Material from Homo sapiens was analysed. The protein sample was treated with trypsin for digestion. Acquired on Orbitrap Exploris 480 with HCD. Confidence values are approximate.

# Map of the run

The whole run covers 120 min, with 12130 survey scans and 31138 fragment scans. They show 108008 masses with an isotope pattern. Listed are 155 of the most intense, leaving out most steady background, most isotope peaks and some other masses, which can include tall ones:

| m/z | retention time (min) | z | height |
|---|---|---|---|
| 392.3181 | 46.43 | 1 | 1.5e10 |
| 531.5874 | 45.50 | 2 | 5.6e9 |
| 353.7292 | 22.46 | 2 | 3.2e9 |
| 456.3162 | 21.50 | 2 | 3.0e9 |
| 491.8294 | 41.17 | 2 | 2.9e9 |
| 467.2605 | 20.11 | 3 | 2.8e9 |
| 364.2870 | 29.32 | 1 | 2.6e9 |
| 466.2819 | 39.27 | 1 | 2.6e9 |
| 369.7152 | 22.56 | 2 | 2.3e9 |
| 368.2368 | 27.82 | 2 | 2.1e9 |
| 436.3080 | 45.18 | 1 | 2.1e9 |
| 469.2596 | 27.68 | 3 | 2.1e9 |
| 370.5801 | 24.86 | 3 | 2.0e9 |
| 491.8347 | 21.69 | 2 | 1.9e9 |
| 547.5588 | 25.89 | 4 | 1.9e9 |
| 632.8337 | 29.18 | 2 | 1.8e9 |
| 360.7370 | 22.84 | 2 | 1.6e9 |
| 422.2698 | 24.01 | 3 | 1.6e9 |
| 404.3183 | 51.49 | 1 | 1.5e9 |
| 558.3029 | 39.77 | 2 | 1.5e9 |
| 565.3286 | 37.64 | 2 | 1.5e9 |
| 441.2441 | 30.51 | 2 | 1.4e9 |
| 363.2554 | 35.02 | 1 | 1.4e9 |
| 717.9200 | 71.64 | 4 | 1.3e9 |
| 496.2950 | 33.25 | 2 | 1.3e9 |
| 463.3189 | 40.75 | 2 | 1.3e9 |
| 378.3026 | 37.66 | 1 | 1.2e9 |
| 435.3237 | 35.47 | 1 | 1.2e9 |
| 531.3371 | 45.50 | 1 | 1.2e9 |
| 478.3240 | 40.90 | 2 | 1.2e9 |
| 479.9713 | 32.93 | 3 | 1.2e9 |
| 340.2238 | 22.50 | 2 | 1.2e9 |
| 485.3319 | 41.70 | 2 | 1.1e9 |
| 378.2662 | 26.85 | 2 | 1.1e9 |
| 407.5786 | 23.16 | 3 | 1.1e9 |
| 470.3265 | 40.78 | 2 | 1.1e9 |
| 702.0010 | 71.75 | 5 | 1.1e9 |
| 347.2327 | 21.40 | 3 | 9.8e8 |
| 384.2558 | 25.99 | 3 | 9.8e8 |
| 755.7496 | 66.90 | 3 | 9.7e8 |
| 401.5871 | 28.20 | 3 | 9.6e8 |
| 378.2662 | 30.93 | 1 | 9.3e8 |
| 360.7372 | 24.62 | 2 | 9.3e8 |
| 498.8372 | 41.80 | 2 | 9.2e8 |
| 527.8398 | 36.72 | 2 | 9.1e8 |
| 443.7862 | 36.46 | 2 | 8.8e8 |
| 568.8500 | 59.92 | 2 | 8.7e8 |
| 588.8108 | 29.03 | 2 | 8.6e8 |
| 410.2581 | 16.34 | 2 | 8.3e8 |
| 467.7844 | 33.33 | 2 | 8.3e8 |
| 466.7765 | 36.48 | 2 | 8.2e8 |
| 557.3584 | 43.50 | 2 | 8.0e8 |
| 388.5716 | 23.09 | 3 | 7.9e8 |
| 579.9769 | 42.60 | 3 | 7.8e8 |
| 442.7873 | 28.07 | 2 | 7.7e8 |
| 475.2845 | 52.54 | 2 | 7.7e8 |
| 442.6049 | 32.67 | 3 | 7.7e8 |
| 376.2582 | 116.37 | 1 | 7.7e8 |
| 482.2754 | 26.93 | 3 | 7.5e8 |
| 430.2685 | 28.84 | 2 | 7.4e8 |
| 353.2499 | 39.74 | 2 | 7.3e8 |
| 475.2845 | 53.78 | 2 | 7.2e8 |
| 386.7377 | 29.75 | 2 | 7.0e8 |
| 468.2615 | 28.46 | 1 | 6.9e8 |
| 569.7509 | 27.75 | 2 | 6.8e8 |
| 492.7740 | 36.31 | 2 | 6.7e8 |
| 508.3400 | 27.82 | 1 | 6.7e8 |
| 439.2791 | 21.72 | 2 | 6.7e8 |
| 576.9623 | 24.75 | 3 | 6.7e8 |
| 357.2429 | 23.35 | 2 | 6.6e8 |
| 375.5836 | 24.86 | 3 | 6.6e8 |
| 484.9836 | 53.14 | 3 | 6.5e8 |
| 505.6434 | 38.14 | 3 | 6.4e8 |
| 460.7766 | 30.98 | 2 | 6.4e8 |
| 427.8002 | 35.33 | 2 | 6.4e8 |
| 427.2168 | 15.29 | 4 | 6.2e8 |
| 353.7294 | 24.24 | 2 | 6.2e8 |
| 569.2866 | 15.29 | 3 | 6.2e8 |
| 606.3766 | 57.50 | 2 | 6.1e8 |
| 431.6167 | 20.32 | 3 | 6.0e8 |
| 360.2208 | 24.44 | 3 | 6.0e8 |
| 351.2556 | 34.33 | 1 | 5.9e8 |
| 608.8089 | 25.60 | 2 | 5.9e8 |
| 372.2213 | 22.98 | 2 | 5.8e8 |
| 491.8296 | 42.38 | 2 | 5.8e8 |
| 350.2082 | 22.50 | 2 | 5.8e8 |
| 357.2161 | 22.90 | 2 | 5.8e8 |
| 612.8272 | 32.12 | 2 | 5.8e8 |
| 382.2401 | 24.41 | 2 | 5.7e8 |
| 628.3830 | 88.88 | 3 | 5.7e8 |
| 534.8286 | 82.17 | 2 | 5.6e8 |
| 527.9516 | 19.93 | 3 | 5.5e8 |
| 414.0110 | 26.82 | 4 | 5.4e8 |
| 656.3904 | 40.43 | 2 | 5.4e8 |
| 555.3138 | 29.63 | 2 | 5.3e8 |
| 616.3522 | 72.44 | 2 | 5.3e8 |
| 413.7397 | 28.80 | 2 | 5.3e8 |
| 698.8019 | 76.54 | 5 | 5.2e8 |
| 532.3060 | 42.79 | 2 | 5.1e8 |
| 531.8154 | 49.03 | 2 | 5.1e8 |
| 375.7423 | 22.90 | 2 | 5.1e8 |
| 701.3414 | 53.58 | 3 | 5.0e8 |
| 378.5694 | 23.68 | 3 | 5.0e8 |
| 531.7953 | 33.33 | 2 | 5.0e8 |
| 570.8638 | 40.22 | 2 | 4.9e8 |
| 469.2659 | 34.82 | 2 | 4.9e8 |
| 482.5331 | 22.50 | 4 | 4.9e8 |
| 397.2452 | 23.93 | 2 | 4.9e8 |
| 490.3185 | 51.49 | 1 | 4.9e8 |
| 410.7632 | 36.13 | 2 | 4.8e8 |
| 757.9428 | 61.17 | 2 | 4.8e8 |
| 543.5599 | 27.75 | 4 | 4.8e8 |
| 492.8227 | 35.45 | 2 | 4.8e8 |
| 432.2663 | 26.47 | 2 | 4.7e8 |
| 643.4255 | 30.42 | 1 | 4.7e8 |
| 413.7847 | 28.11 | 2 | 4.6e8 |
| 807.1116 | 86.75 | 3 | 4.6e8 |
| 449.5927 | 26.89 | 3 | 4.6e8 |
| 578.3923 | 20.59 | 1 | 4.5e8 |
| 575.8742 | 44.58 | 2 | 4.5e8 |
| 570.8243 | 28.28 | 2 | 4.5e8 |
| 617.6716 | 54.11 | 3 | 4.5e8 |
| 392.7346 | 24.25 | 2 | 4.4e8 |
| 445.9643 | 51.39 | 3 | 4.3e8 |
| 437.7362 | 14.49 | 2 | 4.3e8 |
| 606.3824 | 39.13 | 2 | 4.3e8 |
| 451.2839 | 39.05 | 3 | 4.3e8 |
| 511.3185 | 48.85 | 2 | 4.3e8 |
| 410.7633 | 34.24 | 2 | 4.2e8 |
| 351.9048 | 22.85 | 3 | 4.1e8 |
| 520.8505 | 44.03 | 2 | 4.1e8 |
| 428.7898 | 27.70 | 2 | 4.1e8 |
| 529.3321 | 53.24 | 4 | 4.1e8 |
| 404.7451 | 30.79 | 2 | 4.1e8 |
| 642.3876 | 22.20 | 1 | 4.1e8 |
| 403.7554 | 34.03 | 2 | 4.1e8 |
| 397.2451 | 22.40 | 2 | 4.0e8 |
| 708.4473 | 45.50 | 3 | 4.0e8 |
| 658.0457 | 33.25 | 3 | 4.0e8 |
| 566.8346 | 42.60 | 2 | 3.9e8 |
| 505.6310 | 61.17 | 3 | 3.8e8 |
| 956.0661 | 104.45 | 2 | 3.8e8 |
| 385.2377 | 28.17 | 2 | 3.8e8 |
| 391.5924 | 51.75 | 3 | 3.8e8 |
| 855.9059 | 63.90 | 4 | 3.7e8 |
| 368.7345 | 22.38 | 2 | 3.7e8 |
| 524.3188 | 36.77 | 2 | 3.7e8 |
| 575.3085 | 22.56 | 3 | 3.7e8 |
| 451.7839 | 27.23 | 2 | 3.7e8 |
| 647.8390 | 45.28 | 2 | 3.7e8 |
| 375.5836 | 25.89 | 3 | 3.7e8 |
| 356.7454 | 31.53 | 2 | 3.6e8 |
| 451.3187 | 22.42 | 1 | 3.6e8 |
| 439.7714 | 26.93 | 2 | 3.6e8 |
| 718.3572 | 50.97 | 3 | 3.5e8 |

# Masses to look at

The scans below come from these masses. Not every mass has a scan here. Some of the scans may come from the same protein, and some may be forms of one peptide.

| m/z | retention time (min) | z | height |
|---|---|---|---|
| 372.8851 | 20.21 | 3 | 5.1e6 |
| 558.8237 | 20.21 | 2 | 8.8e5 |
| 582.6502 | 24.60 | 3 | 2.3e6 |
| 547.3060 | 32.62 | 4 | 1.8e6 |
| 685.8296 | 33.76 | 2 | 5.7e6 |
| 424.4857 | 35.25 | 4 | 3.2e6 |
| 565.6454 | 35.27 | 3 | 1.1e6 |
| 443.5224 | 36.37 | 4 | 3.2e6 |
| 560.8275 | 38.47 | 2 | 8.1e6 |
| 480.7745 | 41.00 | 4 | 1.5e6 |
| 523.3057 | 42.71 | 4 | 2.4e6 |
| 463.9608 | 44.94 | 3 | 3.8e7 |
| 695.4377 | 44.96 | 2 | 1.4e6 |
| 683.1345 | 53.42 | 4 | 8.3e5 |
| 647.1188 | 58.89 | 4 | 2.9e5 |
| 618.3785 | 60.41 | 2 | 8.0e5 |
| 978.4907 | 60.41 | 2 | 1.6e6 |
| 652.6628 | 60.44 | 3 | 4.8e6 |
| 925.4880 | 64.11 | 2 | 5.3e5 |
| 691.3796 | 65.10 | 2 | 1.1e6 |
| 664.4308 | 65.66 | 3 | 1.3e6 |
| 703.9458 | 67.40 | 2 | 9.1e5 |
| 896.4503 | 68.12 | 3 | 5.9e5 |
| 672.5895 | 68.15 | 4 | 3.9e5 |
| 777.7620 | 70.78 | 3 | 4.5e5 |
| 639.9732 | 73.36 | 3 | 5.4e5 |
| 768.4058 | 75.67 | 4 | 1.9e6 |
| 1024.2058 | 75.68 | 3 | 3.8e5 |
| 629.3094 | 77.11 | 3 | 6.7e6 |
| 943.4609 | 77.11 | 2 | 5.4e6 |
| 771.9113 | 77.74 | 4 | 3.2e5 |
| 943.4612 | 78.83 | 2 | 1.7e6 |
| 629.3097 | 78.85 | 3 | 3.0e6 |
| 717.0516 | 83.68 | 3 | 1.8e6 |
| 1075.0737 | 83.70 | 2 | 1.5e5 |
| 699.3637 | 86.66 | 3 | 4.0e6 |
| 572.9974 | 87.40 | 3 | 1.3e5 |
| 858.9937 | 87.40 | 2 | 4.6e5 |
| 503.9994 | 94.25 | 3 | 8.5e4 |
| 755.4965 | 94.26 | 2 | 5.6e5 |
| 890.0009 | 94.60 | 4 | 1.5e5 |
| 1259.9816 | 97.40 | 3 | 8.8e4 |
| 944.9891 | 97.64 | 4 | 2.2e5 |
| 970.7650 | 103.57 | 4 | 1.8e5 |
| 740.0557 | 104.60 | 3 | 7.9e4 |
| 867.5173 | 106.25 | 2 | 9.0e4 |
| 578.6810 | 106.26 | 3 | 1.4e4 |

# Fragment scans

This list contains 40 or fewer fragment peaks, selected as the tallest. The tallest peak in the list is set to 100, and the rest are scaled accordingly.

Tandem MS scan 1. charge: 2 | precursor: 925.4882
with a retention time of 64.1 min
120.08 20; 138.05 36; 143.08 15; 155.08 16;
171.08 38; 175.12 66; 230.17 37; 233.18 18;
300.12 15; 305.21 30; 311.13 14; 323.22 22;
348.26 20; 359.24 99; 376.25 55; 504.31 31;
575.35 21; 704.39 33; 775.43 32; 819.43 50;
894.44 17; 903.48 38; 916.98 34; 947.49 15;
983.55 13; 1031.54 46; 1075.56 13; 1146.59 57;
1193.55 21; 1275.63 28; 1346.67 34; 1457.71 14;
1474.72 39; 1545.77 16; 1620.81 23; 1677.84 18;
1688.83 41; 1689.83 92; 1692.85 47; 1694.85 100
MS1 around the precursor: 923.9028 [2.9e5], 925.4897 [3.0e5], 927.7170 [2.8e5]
Proposed sequence: [TMTpro]-AQAEAQQPTFDALR
Probability: 0.99
Interpreted peaks:
120.08: Imm-F
175.12: y1
305.21: cleaved tag
348.26: a1
359.24: y3
376.25: b1
504.31: b2
575.35: b3
704.39: b4
775.43: b5
819.43: y7
903.48: b6
916.98: precursor-NH3++
947.49: y8
1031.54: b7
1075.56: y9
1146.59: y10
1275.63: y11
1346.67: y12
1457.71: y13-NH3
1474.72: y13

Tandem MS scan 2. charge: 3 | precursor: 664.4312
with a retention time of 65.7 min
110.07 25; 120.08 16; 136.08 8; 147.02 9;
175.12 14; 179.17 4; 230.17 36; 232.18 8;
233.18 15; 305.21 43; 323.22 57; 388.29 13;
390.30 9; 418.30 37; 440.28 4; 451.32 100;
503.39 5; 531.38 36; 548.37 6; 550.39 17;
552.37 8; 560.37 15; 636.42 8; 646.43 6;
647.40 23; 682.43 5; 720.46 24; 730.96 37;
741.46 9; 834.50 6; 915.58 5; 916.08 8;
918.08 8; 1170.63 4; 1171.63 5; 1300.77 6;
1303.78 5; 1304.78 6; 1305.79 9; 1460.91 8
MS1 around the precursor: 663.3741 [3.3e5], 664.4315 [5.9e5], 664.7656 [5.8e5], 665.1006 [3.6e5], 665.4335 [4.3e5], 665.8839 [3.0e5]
Proposed sequence: [TMTpro]-LLPPK[TMTpro]NPATK[TMTpro]
Probability: 0.99
Interpreted peaks:
305.21: cleaved tag
390.30: a1
418.30: b1
451.32: y1
503.39: a2
531.38: b2
552.37: y2
636.42: b6++
682.43: y7++
720.46: y4
730.96: y8++
741.46: int. PPK[TMTpro]N
834.50: y5
1460.91: y8

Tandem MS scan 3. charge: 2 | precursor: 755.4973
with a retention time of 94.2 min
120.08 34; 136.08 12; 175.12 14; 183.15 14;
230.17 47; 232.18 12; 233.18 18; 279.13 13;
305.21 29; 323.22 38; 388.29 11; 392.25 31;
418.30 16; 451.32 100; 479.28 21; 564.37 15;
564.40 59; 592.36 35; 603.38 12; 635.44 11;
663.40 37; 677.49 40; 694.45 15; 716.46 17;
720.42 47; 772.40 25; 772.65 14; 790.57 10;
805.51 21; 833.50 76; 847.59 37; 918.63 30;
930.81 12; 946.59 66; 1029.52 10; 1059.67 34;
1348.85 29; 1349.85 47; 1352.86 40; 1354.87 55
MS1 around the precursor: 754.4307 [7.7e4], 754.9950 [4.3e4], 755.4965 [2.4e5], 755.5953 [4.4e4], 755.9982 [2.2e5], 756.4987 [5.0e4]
Proposed sequence: [TMTpro]-SSIAGLLLK[TMTpro]
Probability: 0.99
Interpreted peaks:
305.21: cleaved tag
392.25: b1
451.32: y1
479.28: b2
564.37: a3
564.40: y2
592.36: b3
663.40: b4
677.49: y3
720.42: b5
790.57: y4
805.51: a6
833.50: b6
847.59: y5
918.63: y6
946.59: b7
1059.67: b8

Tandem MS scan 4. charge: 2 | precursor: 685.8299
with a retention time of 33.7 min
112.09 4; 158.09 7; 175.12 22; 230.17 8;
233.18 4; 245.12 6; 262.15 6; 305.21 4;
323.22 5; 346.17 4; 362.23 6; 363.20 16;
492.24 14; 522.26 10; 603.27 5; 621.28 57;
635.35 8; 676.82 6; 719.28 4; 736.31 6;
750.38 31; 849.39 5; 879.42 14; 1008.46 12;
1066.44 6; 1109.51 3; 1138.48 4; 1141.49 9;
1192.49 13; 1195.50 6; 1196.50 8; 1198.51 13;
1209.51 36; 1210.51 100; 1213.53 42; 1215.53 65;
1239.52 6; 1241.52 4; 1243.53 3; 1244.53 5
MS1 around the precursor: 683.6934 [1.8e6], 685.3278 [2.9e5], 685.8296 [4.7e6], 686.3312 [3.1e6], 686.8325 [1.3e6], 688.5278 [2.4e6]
Proposed sequence: [TMTpro]-GC[Carbamidomethyl]LDEETSR
Probability: 0.99
Interpreted peaks:
112.09: Imm-R-NH3
158.09: y1-NH3
175.12: y1
245.12: y2-NH3
262.15: y2
305.21: cleaved tag
346.17: y3-NH3
362.23: b1
363.20: y3
492.24: y4
522.26: b2
603.27: y5-H2O
621.28: y5
635.35: b3
676.82: precursor-H2O++
719.28: y6-NH3
736.31: y6
750.38: b4
849.39: y7
879.42: b5
1008.46: b6
1109.51: b7

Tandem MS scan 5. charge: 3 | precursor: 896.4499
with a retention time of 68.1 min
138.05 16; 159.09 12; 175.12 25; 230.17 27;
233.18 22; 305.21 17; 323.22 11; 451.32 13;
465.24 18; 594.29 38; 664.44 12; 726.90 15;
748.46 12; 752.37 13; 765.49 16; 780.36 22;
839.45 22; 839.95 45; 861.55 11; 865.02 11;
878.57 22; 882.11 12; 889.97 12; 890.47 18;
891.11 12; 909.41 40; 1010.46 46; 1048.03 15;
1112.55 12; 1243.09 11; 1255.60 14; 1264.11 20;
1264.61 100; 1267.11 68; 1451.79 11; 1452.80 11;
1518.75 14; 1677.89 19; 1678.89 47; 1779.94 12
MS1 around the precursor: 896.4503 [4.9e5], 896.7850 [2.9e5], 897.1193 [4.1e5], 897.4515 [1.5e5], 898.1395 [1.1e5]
Proposed sequence: [TMTpro]-C[Carbamidomethyl]EWETPEGC[Carbamidomethyl]EQVLTGK[TMTpro]R
Probability: 0.99
Interpreted peaks:
159.09: Imm-W
175.12: y1
305.21: cleaved tag
465.24: b1
594.29: b2
664.44: y3
748.46: y4-NH3
752.37: a3
765.49: y4
780.36: b3
839.45: y12++
839.95: y12++ iso1
861.55: y5-NH3
878.57: y5
889.97: y13++
890.47: y13++ iso1
909.41: b4
1010.46: b5
1451.79: y10
1452.80: y10 iso1
1677.89: y12

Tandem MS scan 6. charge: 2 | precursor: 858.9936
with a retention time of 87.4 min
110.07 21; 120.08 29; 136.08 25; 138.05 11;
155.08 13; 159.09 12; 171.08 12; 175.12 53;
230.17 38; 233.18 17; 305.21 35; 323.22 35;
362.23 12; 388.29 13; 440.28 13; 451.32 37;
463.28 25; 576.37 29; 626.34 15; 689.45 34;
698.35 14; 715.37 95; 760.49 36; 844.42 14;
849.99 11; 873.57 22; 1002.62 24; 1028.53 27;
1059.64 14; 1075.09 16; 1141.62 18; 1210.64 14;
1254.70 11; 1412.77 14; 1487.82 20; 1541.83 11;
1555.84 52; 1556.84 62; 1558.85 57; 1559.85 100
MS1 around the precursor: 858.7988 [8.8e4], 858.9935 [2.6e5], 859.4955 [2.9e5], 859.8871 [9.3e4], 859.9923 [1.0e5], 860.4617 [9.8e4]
Proposed sequence: [TMTpro]-GTLLALEGPGLSQ[Deamidated]R
Probability: 0.95
Interpreted peaks:
175.12: y1
305.21: cleaved tag
362.23: b1
463.28: b2
576.37: b3
689.45: b4
698.35: y7-NH3
715.37: y7
760.49: b5
844.42: y8
849.99: precursor-H2O++
873.57: b6
1002.62: b7
1028.53: y10
1059.64: b8
1141.62: y11
1254.70: y12

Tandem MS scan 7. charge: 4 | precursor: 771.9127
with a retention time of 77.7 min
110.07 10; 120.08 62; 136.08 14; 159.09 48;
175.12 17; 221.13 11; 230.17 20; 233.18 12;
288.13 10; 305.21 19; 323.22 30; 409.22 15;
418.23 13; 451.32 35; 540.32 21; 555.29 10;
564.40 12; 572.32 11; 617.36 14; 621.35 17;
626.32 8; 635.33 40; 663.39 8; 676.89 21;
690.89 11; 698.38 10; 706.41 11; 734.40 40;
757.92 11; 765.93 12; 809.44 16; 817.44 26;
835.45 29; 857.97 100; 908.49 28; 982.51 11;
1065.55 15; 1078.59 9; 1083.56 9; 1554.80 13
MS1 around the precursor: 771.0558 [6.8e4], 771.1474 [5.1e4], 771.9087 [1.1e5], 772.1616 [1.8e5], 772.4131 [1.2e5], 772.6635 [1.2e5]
Proposed sequence: no peptide assigned

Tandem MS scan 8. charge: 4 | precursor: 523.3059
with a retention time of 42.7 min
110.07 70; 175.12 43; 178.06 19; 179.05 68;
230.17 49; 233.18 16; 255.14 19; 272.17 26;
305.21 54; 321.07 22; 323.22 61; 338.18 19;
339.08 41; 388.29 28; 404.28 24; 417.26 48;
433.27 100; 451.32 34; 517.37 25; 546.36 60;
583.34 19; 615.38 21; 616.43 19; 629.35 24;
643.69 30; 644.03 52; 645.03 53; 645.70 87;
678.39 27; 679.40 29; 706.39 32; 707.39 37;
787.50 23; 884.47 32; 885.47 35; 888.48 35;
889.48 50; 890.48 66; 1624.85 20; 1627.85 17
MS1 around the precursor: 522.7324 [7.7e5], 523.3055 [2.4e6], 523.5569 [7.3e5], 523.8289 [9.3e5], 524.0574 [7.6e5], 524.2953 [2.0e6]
Proposed sequence: [TMTpro]-EFEK[TMTpro]DEK[TMTpro]PR
Probability: 0.90
Interpreted peaks:
175.12: y1
255.14: y2-NH3
272.17: y2
305.21: cleaved tag
417.26: y4++
629.35: b5++

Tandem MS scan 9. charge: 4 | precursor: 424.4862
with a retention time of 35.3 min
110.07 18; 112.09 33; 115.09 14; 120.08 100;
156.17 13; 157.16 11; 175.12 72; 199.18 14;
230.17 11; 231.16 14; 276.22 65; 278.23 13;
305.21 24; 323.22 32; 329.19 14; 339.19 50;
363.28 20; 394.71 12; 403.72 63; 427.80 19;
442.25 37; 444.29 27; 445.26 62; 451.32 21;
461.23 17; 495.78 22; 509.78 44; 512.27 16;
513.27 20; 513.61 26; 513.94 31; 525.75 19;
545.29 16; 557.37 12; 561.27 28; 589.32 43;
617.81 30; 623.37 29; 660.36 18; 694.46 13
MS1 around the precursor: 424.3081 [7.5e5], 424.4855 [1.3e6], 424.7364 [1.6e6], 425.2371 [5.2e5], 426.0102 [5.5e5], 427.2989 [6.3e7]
Proposed sequence: [TMTpro]-RLAEDEAFQRR
Probability: 0.99
Interpreted peaks:
112.09: Imm-R-NH3
120.08: Imm-F
175.12: y1
231.16: b1++
305.21: cleaved tag
323.22: b3++
339.19: y5++
394.71: y6-H2O++
403.72: y6++
442.25: y3-NH3
445.26: b5++
461.23: y7++
509.78: b6++
525.75: y8++
545.29: b7++
557.37: b2-NH3
561.27: y9++
589.32: y4-NH3
617.81: y10++
660.36: y5-NH3

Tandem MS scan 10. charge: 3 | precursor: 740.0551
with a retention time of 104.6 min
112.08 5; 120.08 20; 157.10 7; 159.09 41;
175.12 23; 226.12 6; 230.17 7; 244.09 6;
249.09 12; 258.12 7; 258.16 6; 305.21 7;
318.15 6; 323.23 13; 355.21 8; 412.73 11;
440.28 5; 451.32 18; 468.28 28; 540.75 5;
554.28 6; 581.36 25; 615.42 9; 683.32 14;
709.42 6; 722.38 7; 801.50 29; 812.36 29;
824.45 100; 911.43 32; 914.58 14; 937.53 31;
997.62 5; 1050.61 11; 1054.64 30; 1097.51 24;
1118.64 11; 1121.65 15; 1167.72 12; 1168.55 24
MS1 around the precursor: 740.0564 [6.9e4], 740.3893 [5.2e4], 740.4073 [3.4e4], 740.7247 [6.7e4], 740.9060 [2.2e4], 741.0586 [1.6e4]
Proposed sequence: [TMTpro]-YLQDLLAWVEENQHR
Probability: 0.99
Interpreted peaks:
159.09: Imm-W
175.12: y1
244.09: int. QD
258.12: int. AW
305.21: cleaved tag
440.28: a1
468.28: b1
540.75: y8-NH3++
554.28: y4
581.36: b2
683.32: y5
709.42: b3
812.36: y6
824.45: b4
911.43: y7
937.53: b5
1050.61: b6
1097.51: y8
1121.65: b7
1168.55: y9

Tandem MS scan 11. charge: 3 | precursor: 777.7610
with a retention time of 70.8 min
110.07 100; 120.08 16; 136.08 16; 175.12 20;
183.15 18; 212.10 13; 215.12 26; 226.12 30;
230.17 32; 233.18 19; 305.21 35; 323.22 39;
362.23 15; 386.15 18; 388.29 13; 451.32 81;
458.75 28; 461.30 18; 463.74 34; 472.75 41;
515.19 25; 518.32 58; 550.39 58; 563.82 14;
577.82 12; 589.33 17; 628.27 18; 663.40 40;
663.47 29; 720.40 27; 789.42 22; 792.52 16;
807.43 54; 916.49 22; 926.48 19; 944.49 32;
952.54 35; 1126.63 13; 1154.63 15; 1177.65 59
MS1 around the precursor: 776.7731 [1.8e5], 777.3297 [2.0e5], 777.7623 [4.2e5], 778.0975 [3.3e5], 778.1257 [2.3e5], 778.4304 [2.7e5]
Proposed sequence: [TMTpro]-GVGW[Oxidation]SHPLPQC[Carbamidomethyl]EIVK[TMTpro]
Probability: 0.90
Interpreted peaks:
110.07: Imm-H
226.12: int. PQ
305.21: cleaved tag
362.23: b1
386.15: int. PQC[Carbamidomethyl]
451.32: y1
461.30: b2
463.74: b6-H2O++
472.75: b6++
515.19: int. PQC[Carbamidomethyl]E
518.32: b3
550.39: y2
577.82: b8++
589.33: y7++
628.27: int. PQC[Carbamidomethyl]EI
663.47: y3
720.40: b4
789.42: b5-H2O
792.52: y4
807.43: b5
916.49: a6
926.48: b6-H2O
944.49: b6
952.54: y5
1126.63: a8
1154.63: b8
1177.65: y7

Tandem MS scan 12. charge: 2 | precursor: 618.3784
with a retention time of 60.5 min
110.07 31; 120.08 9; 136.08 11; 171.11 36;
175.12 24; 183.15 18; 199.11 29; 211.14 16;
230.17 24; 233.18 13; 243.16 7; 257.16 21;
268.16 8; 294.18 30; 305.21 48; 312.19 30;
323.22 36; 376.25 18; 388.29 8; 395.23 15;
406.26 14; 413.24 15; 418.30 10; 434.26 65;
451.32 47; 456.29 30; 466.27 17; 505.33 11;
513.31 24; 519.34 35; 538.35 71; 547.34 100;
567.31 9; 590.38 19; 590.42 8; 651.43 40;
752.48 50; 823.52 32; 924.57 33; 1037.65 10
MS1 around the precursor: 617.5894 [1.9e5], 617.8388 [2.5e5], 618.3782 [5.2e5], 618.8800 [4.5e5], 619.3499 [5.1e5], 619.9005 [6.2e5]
Proposed sequence: TPLTATLSK[TMTpro]
Probability: 0.99
Interpreted peaks:
171.11: a2
183.15: int. PL-CO
199.11: b2
211.14: int. PL
294.18: b3-H2O
305.21: cleaved tag
312.19: b3
395.23: b4-H2O
413.24: b4
451.32: y1
466.27: b5-H2O
538.35: y2
567.31: b6-H2O
651.43: y3
752.48: y4
823.52: y5
924.57: y6
1037.65: y7

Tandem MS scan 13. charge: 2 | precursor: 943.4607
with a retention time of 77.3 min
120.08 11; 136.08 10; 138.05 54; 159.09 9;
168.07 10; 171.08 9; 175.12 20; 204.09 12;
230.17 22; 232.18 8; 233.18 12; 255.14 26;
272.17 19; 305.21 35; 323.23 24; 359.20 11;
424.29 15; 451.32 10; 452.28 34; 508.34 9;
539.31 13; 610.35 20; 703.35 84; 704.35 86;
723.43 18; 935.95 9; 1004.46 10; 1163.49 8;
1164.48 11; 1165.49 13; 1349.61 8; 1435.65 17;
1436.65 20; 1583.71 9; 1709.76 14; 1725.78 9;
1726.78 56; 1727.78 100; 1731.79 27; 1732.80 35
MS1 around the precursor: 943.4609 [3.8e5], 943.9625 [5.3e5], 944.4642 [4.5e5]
Proposed sequence: [TMTpro]-FSAIC[Carbamidomethyl]QGDGTWSPR
Probability: 0.99
Interpreted peaks:
120.08: Imm-F
159.09: Imm-W
175.12: y1
255.14: y2-NH3
272.17: y2
305.21: cleaved tag
359.20: y3
424.29: a1
452.28: b1
539.31: b2
610.35: b3
703.35: y6
723.43: b4
1163.49: y10
1164.48: y10 iso1
1165.49: y10 iso2

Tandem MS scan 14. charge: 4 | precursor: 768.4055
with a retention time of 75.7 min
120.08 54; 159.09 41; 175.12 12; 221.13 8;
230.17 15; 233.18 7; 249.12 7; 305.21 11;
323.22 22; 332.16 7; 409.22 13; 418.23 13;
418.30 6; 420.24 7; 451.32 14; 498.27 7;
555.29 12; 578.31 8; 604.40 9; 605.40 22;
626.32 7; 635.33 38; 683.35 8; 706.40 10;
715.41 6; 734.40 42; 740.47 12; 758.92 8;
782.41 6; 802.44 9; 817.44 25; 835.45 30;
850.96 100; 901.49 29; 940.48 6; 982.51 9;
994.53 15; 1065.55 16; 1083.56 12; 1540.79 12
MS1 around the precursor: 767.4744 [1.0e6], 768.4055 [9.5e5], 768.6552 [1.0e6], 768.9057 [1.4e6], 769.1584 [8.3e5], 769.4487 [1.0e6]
Proposed sequence: [TMTpro]-DASGVTFTWTPSSGK[TMTpro]SAVQGPPER
Probability: 0.99
Interpreted peaks:
120.08: Imm-F
159.09: Imm-W
175.12: y1
221.13: int. TF-CO
249.12: int. TF
305.21: cleaved tag
418.23: y8-H2O++
420.24: b1
498.27: y4
555.29: y5
578.31: b3
635.33: b4
683.35: y6
706.40: y11-H2O++
715.41: y11++
734.40: b5
758.92: y12++
782.41: y7
802.44: y13++
817.44: b6-H2O
835.45: b6
850.96: y14++
901.49: y15++
940.48: y9
982.51: b7
994.53: y16++
1065.55: b8-H2O
1083.56: b8

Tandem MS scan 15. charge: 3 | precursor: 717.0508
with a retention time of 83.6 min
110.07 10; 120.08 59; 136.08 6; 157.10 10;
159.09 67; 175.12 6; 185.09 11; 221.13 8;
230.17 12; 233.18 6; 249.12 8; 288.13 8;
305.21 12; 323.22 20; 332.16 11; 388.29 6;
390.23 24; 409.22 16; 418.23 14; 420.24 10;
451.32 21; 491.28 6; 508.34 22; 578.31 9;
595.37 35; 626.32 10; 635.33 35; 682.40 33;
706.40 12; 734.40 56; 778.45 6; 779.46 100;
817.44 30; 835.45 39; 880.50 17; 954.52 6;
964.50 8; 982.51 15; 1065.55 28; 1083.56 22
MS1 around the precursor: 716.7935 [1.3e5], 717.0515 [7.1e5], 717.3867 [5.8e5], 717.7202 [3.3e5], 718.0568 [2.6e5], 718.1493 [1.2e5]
Relative to scan 14, this peptide measures about 921.46 Da lighter. Shared peaks include scan 14's b1, b3, b4, b5, b6, b7 and b8. Moved by the same mass, divided by the ion's charge: scan 14's y14++ to 390.23 (y5++ here).
Proposed sequence: [TMTpro]-DASGVTFTWTPSSGK[TMTpro]
Probability: 0.99
Interpreted peaks:
120.08: Imm-F
157.10: int. GV
159.09: Imm-W
185.09: int. PS
221.13: int. TF-CO
249.12: int. TF
288.13: int. TW
305.21: cleaved tag
390.23: y5++
420.24: b1
451.32: y1
491.28: b2
508.34: y2
578.31: b3
595.37: y3
635.33: b4
682.40: y4
706.40: a5
734.40: b5
779.46: y5
817.44: b6-H2O
835.45: b6
880.50: y6
954.52: a7
964.50: b7-H2O
982.51: b7
1065.55: b8-H2O
1083.56: b8

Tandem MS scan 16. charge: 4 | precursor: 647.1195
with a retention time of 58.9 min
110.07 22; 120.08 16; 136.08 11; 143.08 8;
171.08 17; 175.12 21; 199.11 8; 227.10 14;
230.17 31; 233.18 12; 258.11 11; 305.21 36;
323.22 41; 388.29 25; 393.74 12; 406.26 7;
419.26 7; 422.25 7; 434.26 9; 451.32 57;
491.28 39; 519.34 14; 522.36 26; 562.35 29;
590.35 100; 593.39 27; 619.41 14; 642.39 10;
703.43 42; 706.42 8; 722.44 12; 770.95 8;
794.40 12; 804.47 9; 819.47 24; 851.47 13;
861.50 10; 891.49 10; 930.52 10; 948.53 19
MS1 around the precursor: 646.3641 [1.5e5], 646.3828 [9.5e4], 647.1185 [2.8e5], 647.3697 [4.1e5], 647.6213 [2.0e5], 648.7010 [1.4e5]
Proposed sequence: [TMTpro]-EGVLTGSPEQK[TMTpro]EEAAK[TMTpro]
Probability: 0.99
Interpreted peaks:
143.08: int. AA
199.11: int. PE-CO
227.10: int. PE
258.11: int. EQ
305.21: cleaved tag
406.26: a1
434.26: b1
451.32: y1
491.28: b2
522.36: y2
562.35: a3
590.35: b3
593.39: y3
642.39: y6++
703.43: b4
706.42: y7++
722.44: y4
770.95: y8++
804.47: b5
819.47: y9++
851.47: y5
861.50: b6
891.49: y11++
930.52: b7-H2O
948.53: b7

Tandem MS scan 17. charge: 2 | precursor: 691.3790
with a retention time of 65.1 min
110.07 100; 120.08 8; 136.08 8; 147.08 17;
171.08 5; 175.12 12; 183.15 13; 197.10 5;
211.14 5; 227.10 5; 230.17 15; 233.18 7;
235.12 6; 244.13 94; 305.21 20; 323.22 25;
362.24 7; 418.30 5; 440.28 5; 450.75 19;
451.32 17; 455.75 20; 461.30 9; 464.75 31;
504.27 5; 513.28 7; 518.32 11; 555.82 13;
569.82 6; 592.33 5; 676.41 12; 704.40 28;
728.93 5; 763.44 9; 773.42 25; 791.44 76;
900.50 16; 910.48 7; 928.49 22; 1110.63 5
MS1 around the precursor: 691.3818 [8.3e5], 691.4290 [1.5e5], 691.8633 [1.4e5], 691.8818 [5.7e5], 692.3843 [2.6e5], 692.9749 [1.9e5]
Against scan 11, this peptide measures about 949.52 Da lighter. Recurring here: scan 11's b1, b2 and b3.
Proposed sequence: [TMTpro]-GVGWSHPLPQ
Probability: 0.99
Interpreted peaks:
110.07: Imm-H
147.08: y1
183.15: int. PL-CO
211.14: int. PL
227.10: y2-NH3
235.12: int. HP
244.13: y2
305.21: cleaved tag
362.24: b1
455.75: b6-H2O++
461.30: b2
464.75: b6++
504.27: b7-H2O++
513.28: b7++
518.32: b3
569.82: b8++
676.41: a4
704.40: b4
763.44: a5
773.42: b5-H2O
791.44: b5
900.50: a6
910.48: b6-H2O
928.49: b6

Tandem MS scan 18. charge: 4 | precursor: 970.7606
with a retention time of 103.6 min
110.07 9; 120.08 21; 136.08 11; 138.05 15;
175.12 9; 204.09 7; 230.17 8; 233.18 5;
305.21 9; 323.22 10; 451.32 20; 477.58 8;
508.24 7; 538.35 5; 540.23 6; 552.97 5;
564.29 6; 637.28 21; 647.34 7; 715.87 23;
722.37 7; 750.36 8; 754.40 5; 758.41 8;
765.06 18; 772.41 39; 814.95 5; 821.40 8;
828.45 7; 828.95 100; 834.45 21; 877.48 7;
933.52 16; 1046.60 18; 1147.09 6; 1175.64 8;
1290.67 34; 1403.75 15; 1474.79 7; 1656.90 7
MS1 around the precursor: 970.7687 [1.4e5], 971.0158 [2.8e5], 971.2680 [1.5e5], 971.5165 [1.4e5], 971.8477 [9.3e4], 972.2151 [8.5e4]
Proposed sequence: [TMTpro]-SGN[Deamidated]TFRPEVHLLPPPSEELALN[Deamidated]ELVTLTC[Carbamidomethyl]LAR
Probability: 0.85
Interpreted peaks:
110.07: Imm-H
120.08: Imm-F
175.12: y1
305.21: cleaved tag
477.58: b10+++
508.24: int. PPPSE
540.23: int. PPSEE
552.97: b12+++
564.29: b3
637.28: int. PPPSEE
647.34: b9++
715.87: b10++
765.06: b18+++
772.41: b11++
828.95: b12++
834.45: y7
877.48: b13++
933.52: y8
1046.60: y9
1147.09: b18++
1175.64: y10
1290.67: y11
1403.75: y12
1474.79: y13
1656.90: b12

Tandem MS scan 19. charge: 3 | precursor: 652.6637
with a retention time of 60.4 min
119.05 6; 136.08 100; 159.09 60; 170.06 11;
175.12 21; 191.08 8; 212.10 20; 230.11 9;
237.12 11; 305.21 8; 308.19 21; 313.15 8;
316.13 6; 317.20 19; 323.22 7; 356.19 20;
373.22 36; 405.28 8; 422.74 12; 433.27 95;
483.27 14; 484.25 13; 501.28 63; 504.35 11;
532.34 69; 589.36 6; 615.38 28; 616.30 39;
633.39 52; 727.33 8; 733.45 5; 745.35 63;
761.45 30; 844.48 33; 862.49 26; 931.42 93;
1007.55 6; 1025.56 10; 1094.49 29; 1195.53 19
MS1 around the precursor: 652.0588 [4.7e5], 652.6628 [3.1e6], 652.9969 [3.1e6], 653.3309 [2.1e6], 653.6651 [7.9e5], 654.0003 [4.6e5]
Proposed sequence: [TMTpro]-QVTQTYWEDQPTR
Probability: 0.99
Interpreted peaks:
136.08: Imm-Y
159.09: Imm-W
175.12: y1
212.10: int. TQ-H2O
230.11: int. TQ
305.21: cleaved tag
316.13: int. WE
356.19: y3-NH3
373.22: y3
405.28: a1
433.27: b1
483.27: y4-H2O
484.25: y4-NH3
501.28: y4
504.35: a2
532.34: b2
615.38: b3-H2O
616.30: y5
633.39: b3
727.33: y6-H2O
733.45: a4
745.35: y6
761.45: b4
844.48: b5-H2O
862.49: b5
931.42: y7
1007.55: b6-H2O
1025.56: b6
1094.49: y8
1195.53: y9

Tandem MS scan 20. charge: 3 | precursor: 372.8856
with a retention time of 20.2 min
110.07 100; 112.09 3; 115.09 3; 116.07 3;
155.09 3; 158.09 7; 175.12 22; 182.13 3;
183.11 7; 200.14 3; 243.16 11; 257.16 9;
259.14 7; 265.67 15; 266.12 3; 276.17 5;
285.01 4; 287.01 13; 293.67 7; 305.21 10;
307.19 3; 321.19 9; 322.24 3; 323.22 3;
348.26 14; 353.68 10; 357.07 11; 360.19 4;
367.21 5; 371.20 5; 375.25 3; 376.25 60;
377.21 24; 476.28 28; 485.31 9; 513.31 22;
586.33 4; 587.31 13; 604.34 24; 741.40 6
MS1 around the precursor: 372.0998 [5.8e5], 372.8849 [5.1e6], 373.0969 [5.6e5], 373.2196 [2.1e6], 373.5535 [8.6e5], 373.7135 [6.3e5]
Proposed sequence: [TMTpro]-AHQVTTR
Probability: 0.99
Interpreted peaks:
110.07: Imm-H
112.09: Imm-R-NH3
158.09: y1-NH3
175.12: y1
257.16: b2++
259.14: y2-NH3
266.12: int. HQ
276.17: y2
293.67: y5-H2O++
305.21: cleaved tag
321.19: b3++
348.26: a1
360.19: y3-NH3
367.21: precursor-NH3+++
371.20: y6++
376.25: b1
377.21: y3
476.28: y4
485.31: a2
513.31: b2
586.33: y5-H2O
587.31: y5-NH3
604.34: y5
741.40: y6

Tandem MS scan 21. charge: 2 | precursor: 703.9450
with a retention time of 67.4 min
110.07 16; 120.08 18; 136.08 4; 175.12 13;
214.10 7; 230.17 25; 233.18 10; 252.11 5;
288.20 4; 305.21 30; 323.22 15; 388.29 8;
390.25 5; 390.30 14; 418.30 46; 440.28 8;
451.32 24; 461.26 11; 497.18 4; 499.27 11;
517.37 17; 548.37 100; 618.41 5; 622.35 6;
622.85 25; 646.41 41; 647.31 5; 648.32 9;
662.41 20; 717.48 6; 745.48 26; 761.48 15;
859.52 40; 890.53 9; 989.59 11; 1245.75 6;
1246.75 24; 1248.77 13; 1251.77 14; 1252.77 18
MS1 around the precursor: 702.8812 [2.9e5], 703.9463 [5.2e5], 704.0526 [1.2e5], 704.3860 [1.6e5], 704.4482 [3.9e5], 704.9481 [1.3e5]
Proposed sequence: [TMTpro]-LVEVNPK[TMTpro]
Probability: 0.99
Interpreted peaks:
305.21: cleaved tag
390.30: a1
418.30: b1
451.32: y1
517.37: b2
548.37: y2
618.41: a3
646.41: b3
662.41: y3
717.48: a4
745.48: b4
761.48: y4
859.52: b5
890.53: y5
989.59: y6

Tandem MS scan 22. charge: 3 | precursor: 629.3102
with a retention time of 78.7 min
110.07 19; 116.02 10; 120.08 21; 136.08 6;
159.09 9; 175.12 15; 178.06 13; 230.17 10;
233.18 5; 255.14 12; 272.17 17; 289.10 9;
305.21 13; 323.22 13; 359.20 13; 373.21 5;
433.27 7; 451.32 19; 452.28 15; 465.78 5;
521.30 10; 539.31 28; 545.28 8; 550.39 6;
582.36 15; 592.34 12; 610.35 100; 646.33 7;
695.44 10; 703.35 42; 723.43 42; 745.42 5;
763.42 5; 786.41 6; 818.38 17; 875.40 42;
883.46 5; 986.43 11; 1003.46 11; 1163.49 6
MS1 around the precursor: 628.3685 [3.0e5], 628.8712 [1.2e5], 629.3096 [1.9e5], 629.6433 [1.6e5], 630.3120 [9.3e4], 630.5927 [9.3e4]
The same neutral mass as scan 13, at another charge. Recurring here: that scan's b2, b3, b4, y1, y2, y3, y6 and y10.
Proposed sequence: [TMTpro]-FSAIC[Carbamidomethyl]QGDGTWSPR
Probability: 0.99
Interpreted peaks:
120.08: Imm-F
159.09: Imm-W
175.12: y1
255.14: y2-NH3
272.17: y2
289.10: int. C[Carbamidomethyl]Q
305.21: cleaved tag
359.20: y3
452.28: b1
521.30: b2-H2O
539.31: b2
545.28: y4
582.36: a3
592.34: b3-H2O
610.35: b3
646.33: y5
695.44: a4
703.35: y6
723.43: b4
818.38: y7
875.40: y8
883.46: b5
986.43: y9-NH3
1003.46: y9
1163.49: y10

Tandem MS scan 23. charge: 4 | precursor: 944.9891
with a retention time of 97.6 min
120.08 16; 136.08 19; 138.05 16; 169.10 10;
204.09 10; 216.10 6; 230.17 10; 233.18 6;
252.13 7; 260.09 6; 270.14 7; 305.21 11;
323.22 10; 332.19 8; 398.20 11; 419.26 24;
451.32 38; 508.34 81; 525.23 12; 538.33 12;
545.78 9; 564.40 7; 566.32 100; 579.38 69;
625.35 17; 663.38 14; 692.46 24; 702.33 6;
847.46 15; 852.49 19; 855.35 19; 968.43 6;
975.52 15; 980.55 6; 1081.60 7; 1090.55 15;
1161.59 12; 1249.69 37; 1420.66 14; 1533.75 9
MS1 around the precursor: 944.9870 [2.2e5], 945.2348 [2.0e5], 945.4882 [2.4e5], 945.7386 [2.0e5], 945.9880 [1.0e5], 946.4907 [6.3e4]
Proposed sequence: [TMTpro]-NFPPSQDASGDLYTTSSQLTLPATQC[Carbamidomethyl]LAGK[TMTpro]
Probability: 0.99
Interpreted peaks:
120.08: Imm-F
136.08: Imm-Y
169.10: int. PA
216.10: int. SQ
252.13: int. PAT-H2O
260.09: int. SGD
270.14: int. PAT
305.21: cleaved tag
398.20: int. PATQ
419.26: b1
451.32: y1
508.34: y2
525.23: int. PPSQD
538.33: a2
566.32: b2
579.38: y3
625.35: y9++
663.38: b3
692.46: y4
847.46: b5
852.49: y5
975.52: b6
980.55: y6
1081.60: y7
1090.55: b7
1161.59: b8
1249.69: y9
1420.66: b11
1533.75: b12

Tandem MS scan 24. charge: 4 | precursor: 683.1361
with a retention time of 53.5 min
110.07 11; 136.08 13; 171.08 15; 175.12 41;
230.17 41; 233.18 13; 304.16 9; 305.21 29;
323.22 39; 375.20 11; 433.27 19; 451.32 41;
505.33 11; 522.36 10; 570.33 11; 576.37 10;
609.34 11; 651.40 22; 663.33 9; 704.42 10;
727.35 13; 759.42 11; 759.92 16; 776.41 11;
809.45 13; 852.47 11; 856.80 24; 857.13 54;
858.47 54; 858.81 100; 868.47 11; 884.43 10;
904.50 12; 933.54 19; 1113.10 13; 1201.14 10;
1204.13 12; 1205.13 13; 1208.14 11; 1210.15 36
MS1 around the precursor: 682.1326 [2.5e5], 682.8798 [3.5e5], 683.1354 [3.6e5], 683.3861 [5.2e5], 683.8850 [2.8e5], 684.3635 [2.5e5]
Proposed sequence: [TMTpro]-SLAQAEAEK[TMTpro]QK[TMTpro]EEAER
Probability: 0.90
Interpreted peaks:
175.12: y1
304.16: y2
305.21: cleaved tag
375.20: y3
505.33: b2
576.37: b3
609.34: y10+++
704.42: b4
852.47: b15+++
904.50: b6
1113.10: y14++

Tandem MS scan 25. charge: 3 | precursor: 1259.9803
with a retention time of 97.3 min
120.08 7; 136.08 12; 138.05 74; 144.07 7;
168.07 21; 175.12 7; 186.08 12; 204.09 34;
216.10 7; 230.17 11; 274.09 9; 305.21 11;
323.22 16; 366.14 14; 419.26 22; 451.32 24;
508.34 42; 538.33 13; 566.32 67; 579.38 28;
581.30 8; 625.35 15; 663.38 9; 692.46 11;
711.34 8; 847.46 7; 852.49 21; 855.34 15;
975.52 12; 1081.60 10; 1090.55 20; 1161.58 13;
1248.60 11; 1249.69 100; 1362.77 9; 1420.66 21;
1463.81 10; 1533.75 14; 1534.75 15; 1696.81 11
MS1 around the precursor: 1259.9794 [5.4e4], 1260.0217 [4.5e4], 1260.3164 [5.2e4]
Proposed sequence: [TMTpro]-NFPPSQDASGDLYTTSSQLTLPATQC[Carbamidomethyl]LAGK[TMTpro] picked at isotope +1
Probability: 0.99
Interpreted peaks:
120.08: Imm-F
136.08: Imm-Y
216.10: int. SQ
305.21: cleaved tag
419.26: b1
451.32: y1
508.34: y2
538.33: a2
566.32: b2
579.38: y3
625.35: y9++
663.38: b3
692.46: y4
847.46: b5
852.49: y5
975.52: b6
1081.60: y7
1090.55: b7
1161.58: b8
1249.69: y9
1362.77: y10
1420.66: b11
1463.81: y11
1533.75: b12
1534.75: b12 iso1
1696.81: b13

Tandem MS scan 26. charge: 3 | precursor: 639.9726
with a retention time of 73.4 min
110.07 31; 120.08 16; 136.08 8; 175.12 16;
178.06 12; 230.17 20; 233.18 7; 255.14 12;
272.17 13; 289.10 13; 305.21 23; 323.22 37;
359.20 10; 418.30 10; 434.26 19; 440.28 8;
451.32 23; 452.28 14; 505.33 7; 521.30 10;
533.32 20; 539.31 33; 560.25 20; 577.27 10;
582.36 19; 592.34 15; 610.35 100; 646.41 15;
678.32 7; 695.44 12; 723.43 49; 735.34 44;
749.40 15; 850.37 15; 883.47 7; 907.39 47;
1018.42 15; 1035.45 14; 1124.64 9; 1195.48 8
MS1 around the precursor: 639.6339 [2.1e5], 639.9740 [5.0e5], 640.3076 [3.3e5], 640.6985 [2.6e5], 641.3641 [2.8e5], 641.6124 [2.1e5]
Relative to scan 22, this peptide measures about 31.99 Da heavier. Shared peaks include scan 22's b1, b2, b3, b4, b5, y1, y2 and y3. Moved by the same mass: that scan's y4 to 577.27, y5 to 678.32, y6 to 735.34, y7 to 850.37, y8 to 907.39.
Proposed sequence: [TMTpro]-FSAIC[Carbamidomethyl]QGDGTW[Dioxidation]SPR
Probability: 0.90
Interpreted peaks:
120.08: Imm-F
175.12: y1
255.14: y2-NH3
272.17: y2
289.10: int. C[Carbamidomethyl]Q
305.21: cleaved tag
359.20: y3
452.28: b1
521.30: b2-H2O
539.31: b2
560.25: y4-NH3
577.27: y4
582.36: a3
592.34: b3-H2O
610.35: b3
678.32: y5
695.44: a4
723.43: b4
735.34: y6
850.37: y7
883.47: b5
907.39: y8
1018.42: y9-NH3
1035.45: y9
1195.48: y10

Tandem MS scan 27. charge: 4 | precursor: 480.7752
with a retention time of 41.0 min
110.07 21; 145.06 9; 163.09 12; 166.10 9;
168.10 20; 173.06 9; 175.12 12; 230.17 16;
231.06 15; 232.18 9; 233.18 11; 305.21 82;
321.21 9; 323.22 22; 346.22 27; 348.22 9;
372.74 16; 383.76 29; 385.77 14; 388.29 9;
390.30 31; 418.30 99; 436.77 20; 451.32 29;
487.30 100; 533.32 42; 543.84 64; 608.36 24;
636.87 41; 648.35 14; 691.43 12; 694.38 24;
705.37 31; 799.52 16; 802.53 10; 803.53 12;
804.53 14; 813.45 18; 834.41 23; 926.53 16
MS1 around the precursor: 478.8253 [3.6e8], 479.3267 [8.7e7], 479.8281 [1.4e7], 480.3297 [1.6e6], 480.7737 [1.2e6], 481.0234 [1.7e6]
Proposed sequence: [TMTpro]-LN[Deamidated]N[Deamidated]GEITQHRK[TMTpro]
Probability: 0.99
Interpreted peaks:
110.07: Imm-H
145.06: int. N[Deamidated]G-CO
173.06: int. N[Deamidated]G
231.06: int. N[Deamidated]N[Deamidated]
305.21: cleaved tag
372.74: y3++
390.30: a1
418.30: b1
436.77: y4++
451.32: y1
487.30: y5++
533.32: b2
543.84: y6++
608.36: y7++
636.87: y8++
648.35: b3
694.38: y9++
705.37: b4
834.41: b5

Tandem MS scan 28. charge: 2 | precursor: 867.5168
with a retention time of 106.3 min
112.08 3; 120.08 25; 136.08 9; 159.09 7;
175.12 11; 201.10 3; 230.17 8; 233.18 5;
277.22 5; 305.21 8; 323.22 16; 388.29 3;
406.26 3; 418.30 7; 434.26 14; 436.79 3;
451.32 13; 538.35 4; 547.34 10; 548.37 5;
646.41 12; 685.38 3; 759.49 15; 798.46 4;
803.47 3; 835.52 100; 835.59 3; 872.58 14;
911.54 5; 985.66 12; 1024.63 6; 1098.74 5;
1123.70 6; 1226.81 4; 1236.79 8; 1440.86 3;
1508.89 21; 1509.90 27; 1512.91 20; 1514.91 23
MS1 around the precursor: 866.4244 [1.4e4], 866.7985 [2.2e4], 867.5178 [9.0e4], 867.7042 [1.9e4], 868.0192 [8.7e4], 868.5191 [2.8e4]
Proposed sequence: [TMTpro]-ELVLLLLQWM[Oxidation]R
Probability: 0.99
Interpreted peaks:
159.09: Imm-W
175.12: y1
305.21: cleaved tag
406.26: a1
434.26: b1
547.34: b2
646.41: b3
685.38: y5-CH4SO
759.49: b4
798.46: y6-CH4SO
835.52: precursor-CH4SO++
872.58: b5
911.54: y7-CH4SO
985.66: b6
1024.63: y8-CH4SO
1098.74: b7
1123.70: y9-CH4SO
1226.81: b8
1236.79: y10-CH4SO

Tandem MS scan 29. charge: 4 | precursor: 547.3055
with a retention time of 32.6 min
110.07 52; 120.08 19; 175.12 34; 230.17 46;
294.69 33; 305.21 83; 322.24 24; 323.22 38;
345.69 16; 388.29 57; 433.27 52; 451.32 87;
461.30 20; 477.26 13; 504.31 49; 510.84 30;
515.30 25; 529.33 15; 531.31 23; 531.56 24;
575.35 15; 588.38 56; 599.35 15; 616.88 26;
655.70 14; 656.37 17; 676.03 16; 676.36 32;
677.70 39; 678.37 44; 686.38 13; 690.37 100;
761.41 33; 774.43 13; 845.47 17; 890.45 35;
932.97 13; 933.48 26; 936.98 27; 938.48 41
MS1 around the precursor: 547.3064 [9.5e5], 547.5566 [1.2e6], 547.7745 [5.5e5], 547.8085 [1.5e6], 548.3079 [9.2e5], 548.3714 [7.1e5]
Proposed sequence: [TMTpro]-QAADAEM[Oxidation]EK[TMTpro]HK[TMTpro]
Probability: 0.99
Interpreted peaks:
110.07: Imm-H
294.69: y2++
305.21: cleaved tag
433.27: b1
451.32: y1
504.31: b2
510.84: y3++
531.31: precursor-CH4SO++++
531.56: precursor-CH4SO++++ iso1
575.35: b3
588.38: y2
690.37: b4
761.41: b5
890.45: b6

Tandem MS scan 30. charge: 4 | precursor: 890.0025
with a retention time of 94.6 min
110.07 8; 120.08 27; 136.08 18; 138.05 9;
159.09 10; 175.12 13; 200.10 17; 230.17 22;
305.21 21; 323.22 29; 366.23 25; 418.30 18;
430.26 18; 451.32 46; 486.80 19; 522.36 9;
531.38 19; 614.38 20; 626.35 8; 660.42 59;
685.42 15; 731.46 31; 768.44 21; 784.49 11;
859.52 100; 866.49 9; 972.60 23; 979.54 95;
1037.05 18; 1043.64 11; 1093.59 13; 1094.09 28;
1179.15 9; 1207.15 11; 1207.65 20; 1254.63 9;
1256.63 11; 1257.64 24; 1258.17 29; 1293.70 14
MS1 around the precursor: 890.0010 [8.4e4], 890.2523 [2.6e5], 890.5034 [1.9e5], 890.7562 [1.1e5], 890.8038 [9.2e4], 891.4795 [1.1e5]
Proposed sequence: [TMTpro]-LLEAQIATGGIIDPEESHRLPVEVAYK[TMTpro]
Probability: 0.99
Interpreted peaks:
110.07: Imm-H
136.08: Imm-Y
200.10: int. AQ
305.21: cleaved tag
418.30: b1
451.32: y1
531.38: b2
614.38: y2
660.42: b3
685.42: y3
731.46: b4
784.49: y4
859.52: b5
866.49: y12++
972.60: b6
979.54: y14++
1037.05: y15++
1043.64: b7
1093.59: y16++
1094.09: y16++ iso1
1207.15: y19++
1207.65: y19++ iso1

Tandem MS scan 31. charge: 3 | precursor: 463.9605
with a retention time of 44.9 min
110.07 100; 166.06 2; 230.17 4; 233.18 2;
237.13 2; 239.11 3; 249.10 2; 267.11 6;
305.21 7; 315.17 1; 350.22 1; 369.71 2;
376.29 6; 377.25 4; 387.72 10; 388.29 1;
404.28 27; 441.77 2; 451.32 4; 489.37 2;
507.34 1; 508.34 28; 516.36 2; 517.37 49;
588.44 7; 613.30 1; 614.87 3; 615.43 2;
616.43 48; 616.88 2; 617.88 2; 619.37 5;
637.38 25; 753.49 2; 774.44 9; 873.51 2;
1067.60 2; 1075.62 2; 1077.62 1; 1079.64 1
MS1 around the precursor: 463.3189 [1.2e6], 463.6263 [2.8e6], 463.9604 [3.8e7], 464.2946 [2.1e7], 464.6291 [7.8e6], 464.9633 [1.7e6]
Proposed sequence: [TMTpro]-VLVHEGK[TMTpro]
Probability: 0.99
Interpreted peaks:
110.07: Imm-H
237.13: int. VH
239.11: int. HE-CO
249.10: int. HE-H2O
267.11: int. HE
305.21: cleaved tag
350.22: int. LVH
376.29: a1
377.25: b4++
387.72: y4++
404.28: b1
441.77: b5++
451.32: y1
489.37: a2
508.34: y2
517.37: b2
588.44: a3
616.43: b3
619.37: y3-H2O
637.38: y3
753.49: b4
774.44: y4
873.51: y5

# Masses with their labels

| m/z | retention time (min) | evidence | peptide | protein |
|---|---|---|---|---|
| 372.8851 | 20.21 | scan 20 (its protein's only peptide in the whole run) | [TMTpro]-AHQVTTR | OPA1 (rests on one peptide) |
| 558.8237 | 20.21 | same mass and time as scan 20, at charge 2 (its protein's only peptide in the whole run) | [TMTpro]-AHQVTTR | OPA1 (rests on one peptide) |
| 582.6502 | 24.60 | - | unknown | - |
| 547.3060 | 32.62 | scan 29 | [TMTpro]-QAADAEM[Oxidation]EK[TMTpro]HK[TMTpro] | PLEC |
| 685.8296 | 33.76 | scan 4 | [TMTpro]-GC[Carbamidomethyl]LDEETSR | PLEC |
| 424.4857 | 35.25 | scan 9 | [TMTpro]-RLAEDEAFQRR | PLEC |
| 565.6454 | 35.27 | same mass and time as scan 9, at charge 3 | [TMTpro]-RLAEDEAFQRR | PLEC |
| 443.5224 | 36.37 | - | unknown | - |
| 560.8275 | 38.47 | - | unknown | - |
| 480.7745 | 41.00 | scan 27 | [TMTpro]-LN[Deamidated]N[Deamidated]GEITQHRK[TMTpro] | C4BPA |
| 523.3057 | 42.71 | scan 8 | [TMTpro]-EFEK[TMTpro]DEK[TMTpro]PR | FKBP7 |
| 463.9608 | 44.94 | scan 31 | [TMTpro]-VLVHEGK[TMTpro] | THBS2 |
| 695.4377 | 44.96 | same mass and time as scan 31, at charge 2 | [TMTpro]-VLVHEGK[TMTpro] | THBS2 |
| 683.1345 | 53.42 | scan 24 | [TMTpro]-SLAQAEAEK[TMTpro]QK[TMTpro]EEAER | PLEC |
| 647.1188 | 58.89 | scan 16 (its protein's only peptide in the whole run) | [TMTpro]-EGVLTGSPEQK[TMTpro]EEAAK[TMTpro] | GCN1 (rests on one peptide) |
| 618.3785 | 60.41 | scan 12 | TPLTATLSK[TMTpro] | IGHA1 |
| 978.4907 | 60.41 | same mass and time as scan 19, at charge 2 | [TMTpro]-QVTQTYWEDQPTR | THBS2 |
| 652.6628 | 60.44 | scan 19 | [TMTpro]-QVTQTYWEDQPTR | THBS2 |
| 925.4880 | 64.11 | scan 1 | [TMTpro]-AQAEAQQPTFDALR | PLEC |
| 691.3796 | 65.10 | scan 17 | [TMTpro]-GVGWSHPLPQ | C4BPA |
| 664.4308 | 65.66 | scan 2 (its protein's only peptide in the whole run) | [TMTpro]-LLPPK[TMTpro]NPATK[TMTpro] | CPNE3 (rests on one peptide) |
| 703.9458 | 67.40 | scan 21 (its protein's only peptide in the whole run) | [TMTpro]-LVEVNPK[TMTpro] | LCP1 (or a close relative) (rests on one peptide) |
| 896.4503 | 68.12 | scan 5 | [TMTpro]-C[Carbamidomethyl]EWETPEGC[Carbamidomethyl]EQVLTGK[TMTpro]R | C4BPA |
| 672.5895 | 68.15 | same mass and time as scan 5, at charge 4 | [TMTpro]-C[Carbamidomethyl]EWETPEGC[Carbamidomethyl]EQVLTGK[TMTpro]R | C4BPA |
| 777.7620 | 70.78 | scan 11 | [TMTpro]-GVGW[Oxidation]SHPLPQC[Carbamidomethyl]EIVK[TMTpro] | C4BPA |
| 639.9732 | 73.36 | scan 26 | [TMTpro]-FSAIC[Carbamidomethyl]QGDGTW[Dioxidation]SPR | C4BPA |
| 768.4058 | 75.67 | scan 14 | [TMTpro]-DASGVTFTWTPSSGK[TMTpro]SAVQGPPER | IGHA1 |
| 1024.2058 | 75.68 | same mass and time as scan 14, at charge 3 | [TMTpro]-DASGVTFTWTPSSGK[TMTpro]SAVQGPPER | IGHA1 |
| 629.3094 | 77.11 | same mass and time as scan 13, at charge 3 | [TMTpro]-FSAIC[Carbamidomethyl]QGDGTWSPR | C4BPA |
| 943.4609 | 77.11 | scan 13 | [TMTpro]-FSAIC[Carbamidomethyl]QGDGTWSPR | C4BPA |
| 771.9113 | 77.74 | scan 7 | unknown | - |
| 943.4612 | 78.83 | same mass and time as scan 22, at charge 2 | [TMTpro]-FSAIC[Carbamidomethyl]QGDGTWSPR | C4BPA |
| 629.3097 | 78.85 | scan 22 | [TMTpro]-FSAIC[Carbamidomethyl]QGDGTWSPR | C4BPA |
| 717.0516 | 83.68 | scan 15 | [TMTpro]-DASGVTFTWTPSSGK[TMTpro] | IGHA1 |
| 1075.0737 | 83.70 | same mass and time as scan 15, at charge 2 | [TMTpro]-DASGVTFTWTPSSGK[TMTpro] | IGHA1 |
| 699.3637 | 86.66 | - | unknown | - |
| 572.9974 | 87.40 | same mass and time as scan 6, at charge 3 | [TMTpro]-GTLLALEGPGLSQ[Deamidated]R | THBS2 |
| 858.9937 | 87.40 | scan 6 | [TMTpro]-GTLLALEGPGLSQ[Deamidated]R | THBS2 |
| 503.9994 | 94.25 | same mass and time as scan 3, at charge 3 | [TMTpro]-SSIAGLLLK[TMTpro] | PLEC |
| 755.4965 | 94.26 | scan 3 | [TMTpro]-SSIAGLLLK[TMTpro] | PLEC |
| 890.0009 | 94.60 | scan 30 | [TMTpro]-LLEAQIATGGIIDPEESHRLPVEVAYK[TMTpro] | PLEC |
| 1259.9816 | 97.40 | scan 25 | [TMTpro]-NFPPSQDASGDLYTTSSQLTLPATQC[Carbamidomethyl]LAGK[TMTpro] picked at isotope +1 | IGHA1 |
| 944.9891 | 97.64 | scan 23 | [TMTpro]-NFPPSQDASGDLYTTSSQLTLPATQC[Carbamidomethyl]LAGK[TMTpro] | IGHA1 |
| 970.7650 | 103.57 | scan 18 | [TMTpro]-SGN[Deamidated]TFRPEVHLLPPPSEELALN[Deamidated]ELVTLTC[Carbamidomethyl]LAR | IGHA1 (or a close relative) |
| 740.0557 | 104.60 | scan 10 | [TMTpro]-YLQDLLAWVEENQHR | PLEC |
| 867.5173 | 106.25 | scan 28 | [TMTpro]-ELVLLLLQWM[Oxidation]R | PLEC |
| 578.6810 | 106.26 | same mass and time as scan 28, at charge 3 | [TMTpro]-ELVLLLLQWM[Oxidation]R | PLEC |

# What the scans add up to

- Scans 1, 3, 4, 9, 10, 24, 28, 29 and 30: 9 peptides of Plectin (PLEC, Q15149). These scans cover residues 423-433, 661-675, 1274-1287, 1793-1808, 2005-2015, 2298-2308, 2833-2841, 3298-3306 and 4179-4205 of its 4684 residues.
- Scans 5, 11, 13, 17, 22, 26 and 27: 5 peptides of C4b-binding protein alpha chain (C4BPA, P04003). These scans cover residues 160-174, 370-380, 405-418 and 538-554 of its 597 residues.
- Scans 6, 19 and 31: 3 peptides of Thrombospondin-2 (THBS2, P35442). These scans cover residues 98-111, 1044-1056 and 1125-1131 of its 1172 residues.
- Scans 12, 14, 15, 18, 23 and 25: 5 peptides of Immunoglobulin heavy constant alpha 1 (IGHA1, P01876). These scans cover residues 52-81, 154-177 and 213-253 of its 398 residues. 1 of the peptides could also come from a close relative.